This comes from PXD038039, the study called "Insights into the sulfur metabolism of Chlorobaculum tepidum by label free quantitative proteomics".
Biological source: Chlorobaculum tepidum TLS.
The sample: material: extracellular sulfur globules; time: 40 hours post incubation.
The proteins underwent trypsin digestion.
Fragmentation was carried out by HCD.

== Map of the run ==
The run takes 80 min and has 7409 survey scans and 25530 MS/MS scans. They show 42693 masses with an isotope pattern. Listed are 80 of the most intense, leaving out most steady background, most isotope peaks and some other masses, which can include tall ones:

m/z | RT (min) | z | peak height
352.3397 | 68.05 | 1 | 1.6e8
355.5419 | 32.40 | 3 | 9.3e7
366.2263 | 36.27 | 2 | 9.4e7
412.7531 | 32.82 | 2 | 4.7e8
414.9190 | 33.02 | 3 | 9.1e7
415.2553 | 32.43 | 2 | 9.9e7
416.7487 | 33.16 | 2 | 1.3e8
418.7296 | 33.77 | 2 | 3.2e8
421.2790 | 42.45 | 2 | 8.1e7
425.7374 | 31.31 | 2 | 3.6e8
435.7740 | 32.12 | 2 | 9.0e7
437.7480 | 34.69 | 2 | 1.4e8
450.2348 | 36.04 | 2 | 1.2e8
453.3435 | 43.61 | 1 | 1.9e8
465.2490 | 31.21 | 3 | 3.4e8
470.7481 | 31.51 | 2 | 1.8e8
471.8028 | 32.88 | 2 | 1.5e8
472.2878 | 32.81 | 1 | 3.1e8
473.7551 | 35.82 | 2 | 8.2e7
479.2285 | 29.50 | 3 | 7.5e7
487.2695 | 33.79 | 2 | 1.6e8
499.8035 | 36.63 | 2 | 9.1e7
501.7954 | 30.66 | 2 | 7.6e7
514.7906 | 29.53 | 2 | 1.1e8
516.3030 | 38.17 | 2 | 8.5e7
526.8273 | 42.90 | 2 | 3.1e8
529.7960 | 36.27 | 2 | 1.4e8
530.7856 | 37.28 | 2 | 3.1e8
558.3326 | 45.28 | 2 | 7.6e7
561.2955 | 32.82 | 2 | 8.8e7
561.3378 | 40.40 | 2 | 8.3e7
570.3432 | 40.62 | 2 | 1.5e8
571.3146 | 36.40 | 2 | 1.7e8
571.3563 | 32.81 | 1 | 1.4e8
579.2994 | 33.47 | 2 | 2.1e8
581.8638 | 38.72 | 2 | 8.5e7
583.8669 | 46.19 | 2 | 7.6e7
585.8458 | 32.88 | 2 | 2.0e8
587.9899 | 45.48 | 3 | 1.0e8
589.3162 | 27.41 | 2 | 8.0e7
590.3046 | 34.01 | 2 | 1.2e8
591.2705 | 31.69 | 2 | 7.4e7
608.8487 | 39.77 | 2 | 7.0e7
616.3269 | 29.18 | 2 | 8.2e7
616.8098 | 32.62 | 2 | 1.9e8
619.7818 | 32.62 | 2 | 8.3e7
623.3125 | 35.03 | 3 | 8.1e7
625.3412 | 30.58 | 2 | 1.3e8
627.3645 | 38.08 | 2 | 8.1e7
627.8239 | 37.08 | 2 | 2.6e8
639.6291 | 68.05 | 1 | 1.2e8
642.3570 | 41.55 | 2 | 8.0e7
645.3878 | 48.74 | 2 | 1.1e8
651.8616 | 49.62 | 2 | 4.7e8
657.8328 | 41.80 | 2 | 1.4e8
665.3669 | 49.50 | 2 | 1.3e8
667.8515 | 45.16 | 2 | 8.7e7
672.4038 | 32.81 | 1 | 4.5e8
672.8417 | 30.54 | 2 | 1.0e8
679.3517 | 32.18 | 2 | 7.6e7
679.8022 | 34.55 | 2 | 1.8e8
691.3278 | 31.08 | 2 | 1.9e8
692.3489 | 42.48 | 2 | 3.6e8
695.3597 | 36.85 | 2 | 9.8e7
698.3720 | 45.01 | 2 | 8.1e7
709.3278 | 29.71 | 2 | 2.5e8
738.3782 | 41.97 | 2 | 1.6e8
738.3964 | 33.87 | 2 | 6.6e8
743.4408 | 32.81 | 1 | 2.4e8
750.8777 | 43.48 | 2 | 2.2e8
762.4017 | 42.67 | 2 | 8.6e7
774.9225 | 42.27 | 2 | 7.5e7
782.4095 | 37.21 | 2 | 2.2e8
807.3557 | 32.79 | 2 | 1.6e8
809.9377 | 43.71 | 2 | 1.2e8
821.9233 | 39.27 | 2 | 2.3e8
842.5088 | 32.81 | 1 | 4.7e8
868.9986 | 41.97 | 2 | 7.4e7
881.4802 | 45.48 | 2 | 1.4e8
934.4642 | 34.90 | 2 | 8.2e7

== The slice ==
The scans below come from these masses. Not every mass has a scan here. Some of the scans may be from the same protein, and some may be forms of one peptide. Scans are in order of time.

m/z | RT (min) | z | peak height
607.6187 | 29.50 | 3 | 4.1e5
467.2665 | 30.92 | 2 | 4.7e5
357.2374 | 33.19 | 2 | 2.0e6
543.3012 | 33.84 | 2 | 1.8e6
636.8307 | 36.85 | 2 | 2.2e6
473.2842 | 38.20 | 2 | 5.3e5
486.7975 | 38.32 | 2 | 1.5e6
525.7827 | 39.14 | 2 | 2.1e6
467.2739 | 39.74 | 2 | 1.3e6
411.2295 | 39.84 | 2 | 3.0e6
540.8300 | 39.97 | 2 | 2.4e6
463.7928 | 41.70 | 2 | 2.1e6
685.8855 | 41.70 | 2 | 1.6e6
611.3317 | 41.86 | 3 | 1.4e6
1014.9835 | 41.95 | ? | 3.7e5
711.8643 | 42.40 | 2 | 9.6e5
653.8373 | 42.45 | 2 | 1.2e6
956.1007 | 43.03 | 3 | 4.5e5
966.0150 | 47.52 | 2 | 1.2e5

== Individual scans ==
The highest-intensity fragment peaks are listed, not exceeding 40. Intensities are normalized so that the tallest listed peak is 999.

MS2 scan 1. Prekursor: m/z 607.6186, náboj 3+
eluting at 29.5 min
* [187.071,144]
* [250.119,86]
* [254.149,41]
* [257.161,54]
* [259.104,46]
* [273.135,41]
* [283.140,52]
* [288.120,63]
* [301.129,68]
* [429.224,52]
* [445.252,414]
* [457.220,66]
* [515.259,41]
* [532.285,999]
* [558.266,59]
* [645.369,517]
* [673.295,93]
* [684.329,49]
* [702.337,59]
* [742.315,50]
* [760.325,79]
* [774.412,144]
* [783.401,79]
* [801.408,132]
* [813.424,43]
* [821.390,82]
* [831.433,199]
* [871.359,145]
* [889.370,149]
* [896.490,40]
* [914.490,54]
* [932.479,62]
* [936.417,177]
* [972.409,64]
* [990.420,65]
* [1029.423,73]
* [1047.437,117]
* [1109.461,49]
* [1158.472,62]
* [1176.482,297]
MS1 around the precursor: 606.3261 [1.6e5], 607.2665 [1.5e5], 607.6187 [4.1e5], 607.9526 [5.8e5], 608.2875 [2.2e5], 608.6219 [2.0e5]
Potential peptides:
  GVYHTDSETGELSGNVR, 99%
Source protein: Organic solvent tolerance-like N-terminal domain-containing protein (CT2096, Q8KAR0)
Peak annotations: 187.071 [int GE], 257.161 [y2-NH3], 259.104 [int SGN], 273.135 [int YH-CO], 288.120 [int ETG], 301.129 [int YH], 429.224 [a4], 445.252 [y4], 457.220 [b4], 515.259 [y5-NH3], 532.285 [y5], 558.266 [b5], 645.369 [y6], 673.295 [b6], 742.315 [b7-H2O], 760.325 [b7], 774.412 [y7], 813.424 [y8-H2O], 831.433 [y8], 871.359 [b8-H2O], 889.370 [b8], 932.479 [y9], 972.409 [b9-H2O], 990.420 [b9], 1029.423 [b10-H2O], 1047.437 [b10], 1158.472 [b11-H2O], 1176.482 [b11]

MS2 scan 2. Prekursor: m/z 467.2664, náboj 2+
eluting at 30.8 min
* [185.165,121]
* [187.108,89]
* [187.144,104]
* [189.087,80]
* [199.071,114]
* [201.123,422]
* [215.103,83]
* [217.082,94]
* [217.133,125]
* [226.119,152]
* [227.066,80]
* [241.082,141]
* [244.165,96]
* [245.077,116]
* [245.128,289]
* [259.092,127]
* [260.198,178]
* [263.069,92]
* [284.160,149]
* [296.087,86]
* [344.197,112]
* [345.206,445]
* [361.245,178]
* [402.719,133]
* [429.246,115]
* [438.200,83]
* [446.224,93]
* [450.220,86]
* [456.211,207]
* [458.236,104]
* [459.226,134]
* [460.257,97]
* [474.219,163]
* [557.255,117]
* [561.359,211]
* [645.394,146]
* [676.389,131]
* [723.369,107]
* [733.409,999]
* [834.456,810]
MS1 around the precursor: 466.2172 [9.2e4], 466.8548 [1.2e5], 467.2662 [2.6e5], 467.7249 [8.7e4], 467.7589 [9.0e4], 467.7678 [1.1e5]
Potential peptides:
  VTGDSLTIK, 99%
Source protein: Organic solvent tolerance-like N-terminal domain-containing protein (CT2096, Q8KAR0)
Peak annotations: 201.123 [b2], 260.198 [y2], 361.245 [y3], 561.359 [y5], 676.389 [y6], 733.409 [y7], 834.456 [y8]

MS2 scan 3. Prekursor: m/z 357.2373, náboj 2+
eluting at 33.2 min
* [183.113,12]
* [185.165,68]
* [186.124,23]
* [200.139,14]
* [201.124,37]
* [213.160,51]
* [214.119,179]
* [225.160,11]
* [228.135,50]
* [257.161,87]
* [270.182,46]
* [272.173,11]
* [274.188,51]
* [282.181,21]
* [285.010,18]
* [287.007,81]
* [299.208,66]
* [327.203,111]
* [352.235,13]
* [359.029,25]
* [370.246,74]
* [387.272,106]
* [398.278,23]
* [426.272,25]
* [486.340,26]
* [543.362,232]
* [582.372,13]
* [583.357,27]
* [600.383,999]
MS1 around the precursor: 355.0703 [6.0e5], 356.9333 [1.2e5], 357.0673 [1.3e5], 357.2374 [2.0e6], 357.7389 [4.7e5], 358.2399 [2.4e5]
Potential peptides:
  IGGVLVR, 99%
Source protein: Magnesium-chelatase, subunit D/I family (CT0420, Q8KFA7)
Peak annotations: 185.165 [int VL-CO], 200.139 [a3], 213.160 [int VL], 214.119 [int GGV], 228.135 [b3], 257.161 [y2-NH3], 270.182 [int GVL], 274.188 [y2], 299.208 [a4], 327.203 [b4], 370.246 [y3-NH3], 387.272 [y3], 486.340 [y4], 543.362 [y5], 583.357 [y6-NH3], 600.383 [y6]

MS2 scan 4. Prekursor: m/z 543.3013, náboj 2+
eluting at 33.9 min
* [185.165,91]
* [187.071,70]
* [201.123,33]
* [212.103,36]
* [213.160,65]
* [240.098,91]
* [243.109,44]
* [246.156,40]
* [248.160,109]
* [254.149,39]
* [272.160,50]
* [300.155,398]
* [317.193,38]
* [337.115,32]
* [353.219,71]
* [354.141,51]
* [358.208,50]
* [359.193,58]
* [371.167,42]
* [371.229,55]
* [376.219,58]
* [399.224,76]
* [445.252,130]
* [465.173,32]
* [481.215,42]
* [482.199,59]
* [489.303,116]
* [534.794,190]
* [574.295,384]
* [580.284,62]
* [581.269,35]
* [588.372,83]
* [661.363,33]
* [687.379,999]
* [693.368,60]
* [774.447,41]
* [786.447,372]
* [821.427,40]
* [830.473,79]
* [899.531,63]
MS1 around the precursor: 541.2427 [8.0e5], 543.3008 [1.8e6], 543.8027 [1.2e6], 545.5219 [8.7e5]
Potential peptides:
  ADLVIEQAAR, 99%
Source protein: Magnesium-chelatase, subunit D/I family (CT0420, Q8KFA7)
Peak annotations: 185.165 [int LV-CO], 187.071 [b2], 213.160 [int LV], 246.156 [y2], 272.160 [a3], 300.155 [b3], 317.193 [y3], 371.229 [a4], 399.224 [b4], 445.252 [y4], 574.295 [y5], 687.379 [y6], 786.447 [y7], 899.531 [y8]

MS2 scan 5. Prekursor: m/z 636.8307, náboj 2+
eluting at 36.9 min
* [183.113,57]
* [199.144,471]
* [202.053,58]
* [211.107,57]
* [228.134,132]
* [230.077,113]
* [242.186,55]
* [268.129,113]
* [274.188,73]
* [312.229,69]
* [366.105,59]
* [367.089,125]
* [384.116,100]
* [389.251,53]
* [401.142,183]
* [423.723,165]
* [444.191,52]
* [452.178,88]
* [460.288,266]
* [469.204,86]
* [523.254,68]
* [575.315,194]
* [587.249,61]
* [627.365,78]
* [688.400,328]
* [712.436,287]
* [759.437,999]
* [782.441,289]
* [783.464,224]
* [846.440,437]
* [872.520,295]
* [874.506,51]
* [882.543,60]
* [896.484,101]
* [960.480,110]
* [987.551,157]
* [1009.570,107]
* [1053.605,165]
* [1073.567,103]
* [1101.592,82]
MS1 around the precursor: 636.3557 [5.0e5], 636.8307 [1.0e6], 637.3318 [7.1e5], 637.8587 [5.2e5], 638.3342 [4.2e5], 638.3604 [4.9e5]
Potential peptides:
  GNNDIALDATLR, 99%
Source protein: Magnesium-chelatase, subunit D/I family (CT0420, Q8KFA7)
Peak annotations: 230.077 [int ND], 384.116 [b4-NH3], 389.251 [y3], 401.142 [b4], 460.288 [y4], 575.315 [y5], 688.400 [y6], 759.437 [y7], 872.520 [y8], 987.551 [y9], 1101.592 [y10]
Probable second peptide in the scan: VVLNPENM(ox)VIK (2+), giving 199.144 [b2], 312.229 [b3], 846.440 [y7], 960.480 [y8], 1073.567 [y9]

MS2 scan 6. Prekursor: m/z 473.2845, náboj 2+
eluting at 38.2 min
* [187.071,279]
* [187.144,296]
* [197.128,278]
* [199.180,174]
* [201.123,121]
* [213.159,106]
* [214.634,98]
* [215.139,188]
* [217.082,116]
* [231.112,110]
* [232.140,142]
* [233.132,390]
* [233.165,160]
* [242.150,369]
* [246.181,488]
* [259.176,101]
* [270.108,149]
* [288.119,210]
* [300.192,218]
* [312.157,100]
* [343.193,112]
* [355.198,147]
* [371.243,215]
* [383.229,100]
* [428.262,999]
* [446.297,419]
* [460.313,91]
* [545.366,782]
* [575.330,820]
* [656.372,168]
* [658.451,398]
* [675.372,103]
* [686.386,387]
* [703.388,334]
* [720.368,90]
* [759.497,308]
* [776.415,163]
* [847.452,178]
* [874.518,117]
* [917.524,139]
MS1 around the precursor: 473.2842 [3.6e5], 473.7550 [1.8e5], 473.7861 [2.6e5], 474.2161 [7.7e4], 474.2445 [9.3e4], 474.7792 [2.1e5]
Potential peptides:
  ADTLVSIVK, 99%
Source protein: Magnesium-chelatase, subunit D/I family (CT0420, Q8KFA7)
Peak annotations: 187.071 [b2], 215.139 [y4-NH3^2+], 246.181 [y2], 270.108 [b3-H2O], 288.119 [b3], 300.192 [int LVS], 371.243 [y7-H2O^2+], 446.297 [y4], 545.366 [y5], 658.451 [y6], 759.497 [y7], 874.518 [y8]

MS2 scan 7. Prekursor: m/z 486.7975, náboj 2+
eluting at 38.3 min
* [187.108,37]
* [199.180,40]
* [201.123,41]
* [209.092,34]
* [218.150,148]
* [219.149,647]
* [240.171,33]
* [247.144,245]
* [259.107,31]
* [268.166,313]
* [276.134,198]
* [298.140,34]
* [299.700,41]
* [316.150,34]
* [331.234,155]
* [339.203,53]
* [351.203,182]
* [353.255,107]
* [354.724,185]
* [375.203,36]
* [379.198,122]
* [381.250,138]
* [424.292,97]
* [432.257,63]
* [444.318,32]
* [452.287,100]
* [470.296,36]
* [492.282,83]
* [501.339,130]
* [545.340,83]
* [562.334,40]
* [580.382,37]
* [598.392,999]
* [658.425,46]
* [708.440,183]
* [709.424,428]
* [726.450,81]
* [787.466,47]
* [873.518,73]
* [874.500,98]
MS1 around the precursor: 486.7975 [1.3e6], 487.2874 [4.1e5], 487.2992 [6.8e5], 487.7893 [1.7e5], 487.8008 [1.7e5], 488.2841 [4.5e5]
Potential peptides:
  VFQPGLLAK, 99%
Source protein: Magnesium-chelatase, subunit D/I family (CT0420, Q8KFA7)
Peak annotations: 201.123 [y2-NH3], 218.150 [y2], 219.149 [a2], 247.144 [b2], 268.166 [int PGL], 276.134 [int FQ], 299.700 [y6^2+], 331.234 [y3], 375.203 [b3], 381.250 [int PGLL], 444.318 [y4], 452.287 [int PGLLA], 501.339 [y5], 598.392 [y6], 709.424 [y7-NH3], 726.450 [y7], 873.518 [y8]

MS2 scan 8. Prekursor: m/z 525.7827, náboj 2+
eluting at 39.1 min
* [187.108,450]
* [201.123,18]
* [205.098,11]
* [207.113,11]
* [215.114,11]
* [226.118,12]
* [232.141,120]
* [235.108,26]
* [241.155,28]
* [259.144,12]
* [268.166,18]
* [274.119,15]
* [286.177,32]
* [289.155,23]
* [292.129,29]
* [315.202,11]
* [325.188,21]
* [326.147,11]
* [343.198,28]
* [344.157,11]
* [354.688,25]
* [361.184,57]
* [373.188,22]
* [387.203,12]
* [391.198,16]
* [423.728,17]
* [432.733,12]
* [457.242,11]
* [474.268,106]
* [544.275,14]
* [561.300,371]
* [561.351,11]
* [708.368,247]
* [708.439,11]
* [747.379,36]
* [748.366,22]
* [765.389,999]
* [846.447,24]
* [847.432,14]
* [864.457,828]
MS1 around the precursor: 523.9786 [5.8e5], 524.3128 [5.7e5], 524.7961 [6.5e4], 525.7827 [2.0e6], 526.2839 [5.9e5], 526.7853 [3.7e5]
Potential peptides:
  SVVGFSLEGR, 99%
Source protein: Aminomethyltransferase (gcvT, Q8KBJ9)
Peak annotations: 187.108 [b2], 201.123 [int SL], 205.098 [int GF], 207.113 [int FS-CO], 215.114 [y2-NH3], 232.141 [y2], 235.108 [int FS], 268.166 [b3-H2O], 274.119 [int GFS-H2O], 286.177 [b3], 292.129 [int GFS], 315.202 [a4], 325.188 [b4-H2O], 343.198 [b4], 344.157 [y3-NH3], 354.688 [y6^2+], 361.184 [y3], 391.198 [int VGFS], 423.728 [y8-H2O^2+], 432.733 [y8^2+], 457.242 [y4-NH3], 474.268 [y4], 544.275 [y5-NH3], 561.300 [y5], 708.368 [y6], 747.379 [y7-H2O], 748.366 [y7-NH3], 765.389 [y7], 846.447 [y8-H2O], 847.432 [y8-NH3], 864.457 [y8]

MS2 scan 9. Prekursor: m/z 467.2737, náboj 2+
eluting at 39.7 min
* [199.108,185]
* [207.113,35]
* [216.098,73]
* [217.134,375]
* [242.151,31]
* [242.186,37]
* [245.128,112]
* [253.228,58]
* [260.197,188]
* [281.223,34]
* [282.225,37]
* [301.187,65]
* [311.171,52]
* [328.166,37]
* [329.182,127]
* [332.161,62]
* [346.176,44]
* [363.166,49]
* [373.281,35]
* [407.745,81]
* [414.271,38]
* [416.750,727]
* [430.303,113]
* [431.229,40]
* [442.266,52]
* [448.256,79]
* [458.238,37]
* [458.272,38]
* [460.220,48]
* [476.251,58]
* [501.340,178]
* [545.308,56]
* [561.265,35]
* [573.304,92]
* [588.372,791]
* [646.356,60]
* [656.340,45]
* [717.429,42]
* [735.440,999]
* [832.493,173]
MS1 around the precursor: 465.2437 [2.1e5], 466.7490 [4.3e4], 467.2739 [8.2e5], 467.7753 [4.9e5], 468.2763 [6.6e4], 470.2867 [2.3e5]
Potential peptides:
  TPFSAGLLK, 99%
Source protein: Magnesium-chelatase, subunit D/I family (CT0420, Q8KFA7)
Peak annotations: 199.108 [b2], 216.098 [int SAG], 217.134 [int PF-CO], 242.151 [int AGL], 242.186 [y2-H2O], 245.128 [int PF], 260.197 [y2], 328.166 [b3-H2O], 329.182 [int SAGL], 332.161 [int PFS], 346.176 [b3], 363.166 [int FSAG], 373.281 [y3], 407.745 [y8-H2O^2+], 416.750 [y8^2+], 430.303 [y4], 458.272 [p-H2O^2+], 460.220 [int PFSAG], 501.340 [y5], 561.265 [b6], 573.304 [int PFSAGL], 588.372 [y6], 656.340 [b7-H2O], 717.429 [y7-H2O], 735.440 [y7], 832.493 [y8]

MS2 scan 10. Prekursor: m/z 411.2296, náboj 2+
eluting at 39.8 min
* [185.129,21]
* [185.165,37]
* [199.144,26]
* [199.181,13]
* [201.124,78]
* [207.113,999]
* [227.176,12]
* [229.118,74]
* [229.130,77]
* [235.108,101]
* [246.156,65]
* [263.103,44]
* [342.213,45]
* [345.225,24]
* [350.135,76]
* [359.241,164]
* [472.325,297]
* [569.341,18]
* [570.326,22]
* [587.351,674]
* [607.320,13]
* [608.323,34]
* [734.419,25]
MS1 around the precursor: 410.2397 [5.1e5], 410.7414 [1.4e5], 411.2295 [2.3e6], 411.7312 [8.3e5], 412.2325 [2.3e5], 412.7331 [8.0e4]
Potential peptides:
  SFDILAR, 99%
Source protein: Aminomethyltransferase (gcvT, Q8KBJ9)
Peak annotations: 185.129 [int LA], 199.181 [int IL-CO], 201.124 [int DI-CO], 207.113 [a2], 227.176 [int IL], 229.118 [int DI], 229.130 [y2-NH3], 235.108 [b2], 246.156 [y2], 263.103 [int FD], 342.213 [y3-NH3], 350.135 [b3], 359.241 [y3], 472.325 [y4], 569.341 [y5-H2O], 570.326 [y5-NH3], 587.351 [y5], 734.419 [y6]

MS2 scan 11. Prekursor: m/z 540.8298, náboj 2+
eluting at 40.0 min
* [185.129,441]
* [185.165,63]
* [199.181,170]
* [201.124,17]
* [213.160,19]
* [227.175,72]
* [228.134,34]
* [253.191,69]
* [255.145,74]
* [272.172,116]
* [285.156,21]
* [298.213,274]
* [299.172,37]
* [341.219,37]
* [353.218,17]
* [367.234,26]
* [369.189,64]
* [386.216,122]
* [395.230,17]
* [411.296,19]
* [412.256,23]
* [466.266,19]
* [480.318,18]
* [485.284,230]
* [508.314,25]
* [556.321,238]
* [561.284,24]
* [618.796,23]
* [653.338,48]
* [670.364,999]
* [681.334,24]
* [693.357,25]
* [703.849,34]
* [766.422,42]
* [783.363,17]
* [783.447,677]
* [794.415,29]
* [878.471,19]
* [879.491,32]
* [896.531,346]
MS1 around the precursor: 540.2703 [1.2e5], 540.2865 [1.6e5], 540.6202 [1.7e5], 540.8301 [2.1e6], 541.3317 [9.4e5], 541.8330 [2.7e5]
Potential peptides:
  ALLLNAVNPR, 99%
Source protein: Magnesium-chelatase, subunit D/I family (CT0420, Q8KFA7)
Peak annotations: 185.129 [b2], 199.181 [int LL-CO], 227.175 [int LL], 228.134 [int LN], 255.145 [y2-NH3], 272.172 [y2], 285.156 [int NAV], 298.213 [b3], 299.172 [int LNA], 341.219 [int LLN], 369.189 [y3-NH3], 386.216 [y3], 411.296 [b4], 412.256 [int LLNA], 485.284 [y4], 508.314 [b5-NH3], 556.321 [y5], 653.338 [y6-NH3], 670.364 [y6], 766.422 [y7-NH3], 783.447 [y7], 896.531 [y8]

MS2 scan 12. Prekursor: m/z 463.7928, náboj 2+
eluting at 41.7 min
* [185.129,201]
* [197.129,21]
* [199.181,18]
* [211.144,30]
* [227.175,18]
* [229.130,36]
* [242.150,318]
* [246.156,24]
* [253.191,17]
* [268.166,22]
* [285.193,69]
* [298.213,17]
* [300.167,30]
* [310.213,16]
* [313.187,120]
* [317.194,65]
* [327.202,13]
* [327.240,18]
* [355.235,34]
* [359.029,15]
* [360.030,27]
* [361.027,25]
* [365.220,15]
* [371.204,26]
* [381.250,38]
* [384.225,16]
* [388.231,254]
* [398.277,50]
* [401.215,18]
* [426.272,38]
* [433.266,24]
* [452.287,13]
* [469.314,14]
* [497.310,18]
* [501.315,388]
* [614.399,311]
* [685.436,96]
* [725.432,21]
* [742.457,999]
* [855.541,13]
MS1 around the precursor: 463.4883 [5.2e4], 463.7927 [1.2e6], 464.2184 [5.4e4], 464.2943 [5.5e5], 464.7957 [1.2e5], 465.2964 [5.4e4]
Potential peptides:
  ALGALLAAAR, 99%
Source protein: Magnesium-chelatase, subunit D/I family (CT0420, Q8KFA7)
Peak annotations: 185.129 [b2], 199.181 [int LL-CO], 227.175 [int LL], 229.130 [y2-NH3], 242.150 [b3], 246.156 [y2], 285.193 [a4], 298.213 [int ALL], 300.167 [y3-NH3], 313.187 [b4], 317.194 [y3], 327.202 [int LAAA], 355.235 [int LGAL], 371.204 [y4-NH3], 388.231 [y4], 398.277 [a5], 426.272 [b5], 501.315 [y5], 614.399 [y6], 685.436 [y7], 725.432 [y8-NH3], 742.457 [y8], 855.541 [y9]

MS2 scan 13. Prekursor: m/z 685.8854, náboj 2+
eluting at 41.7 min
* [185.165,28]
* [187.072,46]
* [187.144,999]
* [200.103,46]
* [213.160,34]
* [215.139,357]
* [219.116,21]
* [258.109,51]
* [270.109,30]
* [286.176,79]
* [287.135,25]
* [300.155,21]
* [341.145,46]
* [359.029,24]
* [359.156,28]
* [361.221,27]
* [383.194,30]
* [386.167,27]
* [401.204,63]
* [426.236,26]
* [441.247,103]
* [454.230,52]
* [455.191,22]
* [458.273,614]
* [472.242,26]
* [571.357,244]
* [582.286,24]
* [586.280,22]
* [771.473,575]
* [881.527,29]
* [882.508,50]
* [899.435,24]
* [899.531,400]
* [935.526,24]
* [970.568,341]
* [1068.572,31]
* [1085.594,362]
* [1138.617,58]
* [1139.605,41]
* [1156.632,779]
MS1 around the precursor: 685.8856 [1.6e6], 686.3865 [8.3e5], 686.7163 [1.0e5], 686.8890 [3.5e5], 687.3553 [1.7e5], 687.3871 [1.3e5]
Potential peptides:
  TIADAQSLLPSVR, 99%
Source protein: Magnesium-chelatase, subunit D/I family (CT0420, Q8KFA7)
Peak annotations: 187.072 [int AD], 187.144 [a2], 200.103 [int AQ], 215.139 [b2], 258.109 [int ADA], 286.176 [b3], 287.135 [int AQS], 300.155 [int IAD], 361.221 [y3], 383.194 [b4-H2O], 386.167 [int ADAQ], 401.204 [b4], 441.247 [y4-NH3], 454.230 [b5-H2O], 458.273 [y4], 472.242 [b5], 571.357 [y5], 582.286 [b6-H2O], 771.473 [y7], 881.527 [y8-H2O], 882.508 [y8-NH3], 899.531 [y8], 970.568 [y9], 1068.572 [y10-NH3], 1085.594 [y10], 1138.617 [y11-H2O], 1139.605 [y11-NH3], 1156.632 [y11]

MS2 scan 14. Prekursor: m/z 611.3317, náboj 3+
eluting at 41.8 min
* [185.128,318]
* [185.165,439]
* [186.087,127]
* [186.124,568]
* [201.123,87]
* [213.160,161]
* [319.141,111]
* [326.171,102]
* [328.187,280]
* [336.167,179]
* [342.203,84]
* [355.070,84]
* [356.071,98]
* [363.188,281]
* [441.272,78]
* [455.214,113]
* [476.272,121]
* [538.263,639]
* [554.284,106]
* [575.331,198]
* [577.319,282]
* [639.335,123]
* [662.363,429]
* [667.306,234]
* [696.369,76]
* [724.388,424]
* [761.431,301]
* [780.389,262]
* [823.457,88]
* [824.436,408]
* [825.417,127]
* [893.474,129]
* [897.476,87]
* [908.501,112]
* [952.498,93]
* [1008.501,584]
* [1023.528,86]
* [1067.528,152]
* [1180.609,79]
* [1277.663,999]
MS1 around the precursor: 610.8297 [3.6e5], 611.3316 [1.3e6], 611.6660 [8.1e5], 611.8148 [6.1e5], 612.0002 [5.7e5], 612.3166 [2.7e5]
Potential peptides:
  AIGQGKPLDEVFTISEK, 99%
Source protein: Magnesium-chelatase, subunit D/I family (CT0420, Q8KFA7)
Peak annotations: 185.128 [b2], 326.171 [int PLD], 363.188 [y3], 455.214 [int PLDE], 476.272 [y4], 554.284 [int PLDEV], 577.319 [y5], 639.335 [y11^2+], 724.388 [y6], 823.457 [y7], 824.436 [y15^2+], 952.498 [y8], 1067.528 [y9], 1180.609 [y10], 1277.663 [y11]
Probable second peptide in the scan: AGADFVSPFVGR (2+), giving 575.331 [y5], 662.363 [y6], 761.431 [y7], 908.501 [y8], 1023.528 [y9]

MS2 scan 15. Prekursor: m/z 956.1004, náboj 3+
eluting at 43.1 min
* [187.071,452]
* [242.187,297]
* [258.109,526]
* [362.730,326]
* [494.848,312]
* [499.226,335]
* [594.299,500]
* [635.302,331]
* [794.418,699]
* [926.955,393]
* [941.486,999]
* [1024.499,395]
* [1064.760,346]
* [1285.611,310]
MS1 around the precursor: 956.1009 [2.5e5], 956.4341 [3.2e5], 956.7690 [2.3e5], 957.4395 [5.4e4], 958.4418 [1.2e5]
Potential peptides:
  DAAEQQERPDNEGQDELFSIGQSFR, 60%
Source protein: Magnesium-chelatase, subunit D/I family (CT0420, Q8KFA7), if the peptide is right
Peak annotations: 187.071 [b2], 258.109 [b3], 594.299 [y5], 794.418 [y7], 941.486 [y8]

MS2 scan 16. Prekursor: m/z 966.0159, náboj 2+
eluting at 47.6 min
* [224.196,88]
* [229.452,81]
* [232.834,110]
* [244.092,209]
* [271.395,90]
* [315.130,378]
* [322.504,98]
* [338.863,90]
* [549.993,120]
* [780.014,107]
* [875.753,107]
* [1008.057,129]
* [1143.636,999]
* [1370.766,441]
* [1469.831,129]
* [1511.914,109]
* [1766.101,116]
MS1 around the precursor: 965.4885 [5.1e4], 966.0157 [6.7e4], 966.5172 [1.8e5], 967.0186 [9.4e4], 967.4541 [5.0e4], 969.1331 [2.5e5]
Potential peptides:
  NEAFVNLPVTSSIELAAR, 90%
Source protein: Magnesium-chelatase, subunit D/I family (CT0420, Q8KFA7)
Peak annotations: 244.092 [b2], 315.130 [b3], 1143.636 [y11], 1370.766 [y13], 1469.831 [y14]

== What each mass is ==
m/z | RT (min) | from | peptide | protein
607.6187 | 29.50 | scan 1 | GVYHTDSETGELSGNVR | Organic solvent tolerance-like N-terminal domain-containing protein (Q8KAR0)
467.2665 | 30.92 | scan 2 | VTGDSLTIK | Organic solvent tolerance-like N-terminal domain-containing protein (Q8KAR0)
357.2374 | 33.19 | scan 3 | IGGVLVR | Magnesium-chelatase, subunit D/I family (Q8KFA7)
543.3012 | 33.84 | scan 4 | ADLVIEQAAR | Magnesium-chelatase, subunit D/I family (Q8KFA7)
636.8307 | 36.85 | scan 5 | GNNDIALDATLR | Magnesium-chelatase, subunit D/I family (Q8KFA7)
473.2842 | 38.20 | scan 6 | ADTLVSIVK | Magnesium-chelatase, subunit D/I family (Q8KFA7)
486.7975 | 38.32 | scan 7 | VFQPGLLAK | Magnesium-chelatase, subunit D/I family (Q8KFA7)
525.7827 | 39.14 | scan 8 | SVVGFSLEGR | gcvT
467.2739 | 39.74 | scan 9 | TPFSAGLLK | Magnesium-chelatase, subunit D/I family (Q8KFA7)
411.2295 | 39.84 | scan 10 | SFDILAR | gcvT
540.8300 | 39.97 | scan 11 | ALLLNAVNPR | Magnesium-chelatase, subunit D/I family (Q8KFA7)
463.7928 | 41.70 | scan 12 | ALGALLAAAR | Magnesium-chelatase, subunit D/I family (Q8KFA7)
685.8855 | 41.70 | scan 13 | TIADAQSLLPSVR | Magnesium-chelatase, subunit D/I family (Q8KFA7)
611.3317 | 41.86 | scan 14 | AIGQGKPLDEVFTISEK | Magnesium-chelatase, subunit D/I family (Q8KFA7)
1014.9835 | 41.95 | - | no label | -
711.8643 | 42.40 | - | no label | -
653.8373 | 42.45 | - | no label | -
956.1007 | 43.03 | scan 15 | DAAEQQERPDNEGQDELFSIGQSFR (uncertain) | Magnesium-chelatase, subunit D/I family (Q8KFA7), if the peptide is right
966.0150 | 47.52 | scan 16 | NEAFVNLPVTSSIELAAR | Magnesium-chelatase, subunit D/I family (Q8KFA7)

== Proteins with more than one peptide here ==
- Scans 1 and 2: 2 peptides of Organic solvent tolerance-like N-terminal domain-containing protein (CT2096, Q8KAR0). These scans cover residues 109-125 and 128-136 of its 307 residues.
- Scans 3, 4, 5, 6, 7, 9, 11, 12, 13, 14 and 16: 11 peptides of Magnesium-chelatase, subunit D/I family (CT0420, Q8KFA7). These scans cover residues 20-36, 49-58, 96-104, 217-229, 252-261, 418-429, 511-528, 539-547, 577-593 and 637-645 of its 649 residues. Scan 15 may belong here too.
- Scans 8 and 10: 2 peptides of Aminomethyltransferase (gcvT, Q8KBJ9). These scans cover residues 152-158 and 283-292 of its 365 residues.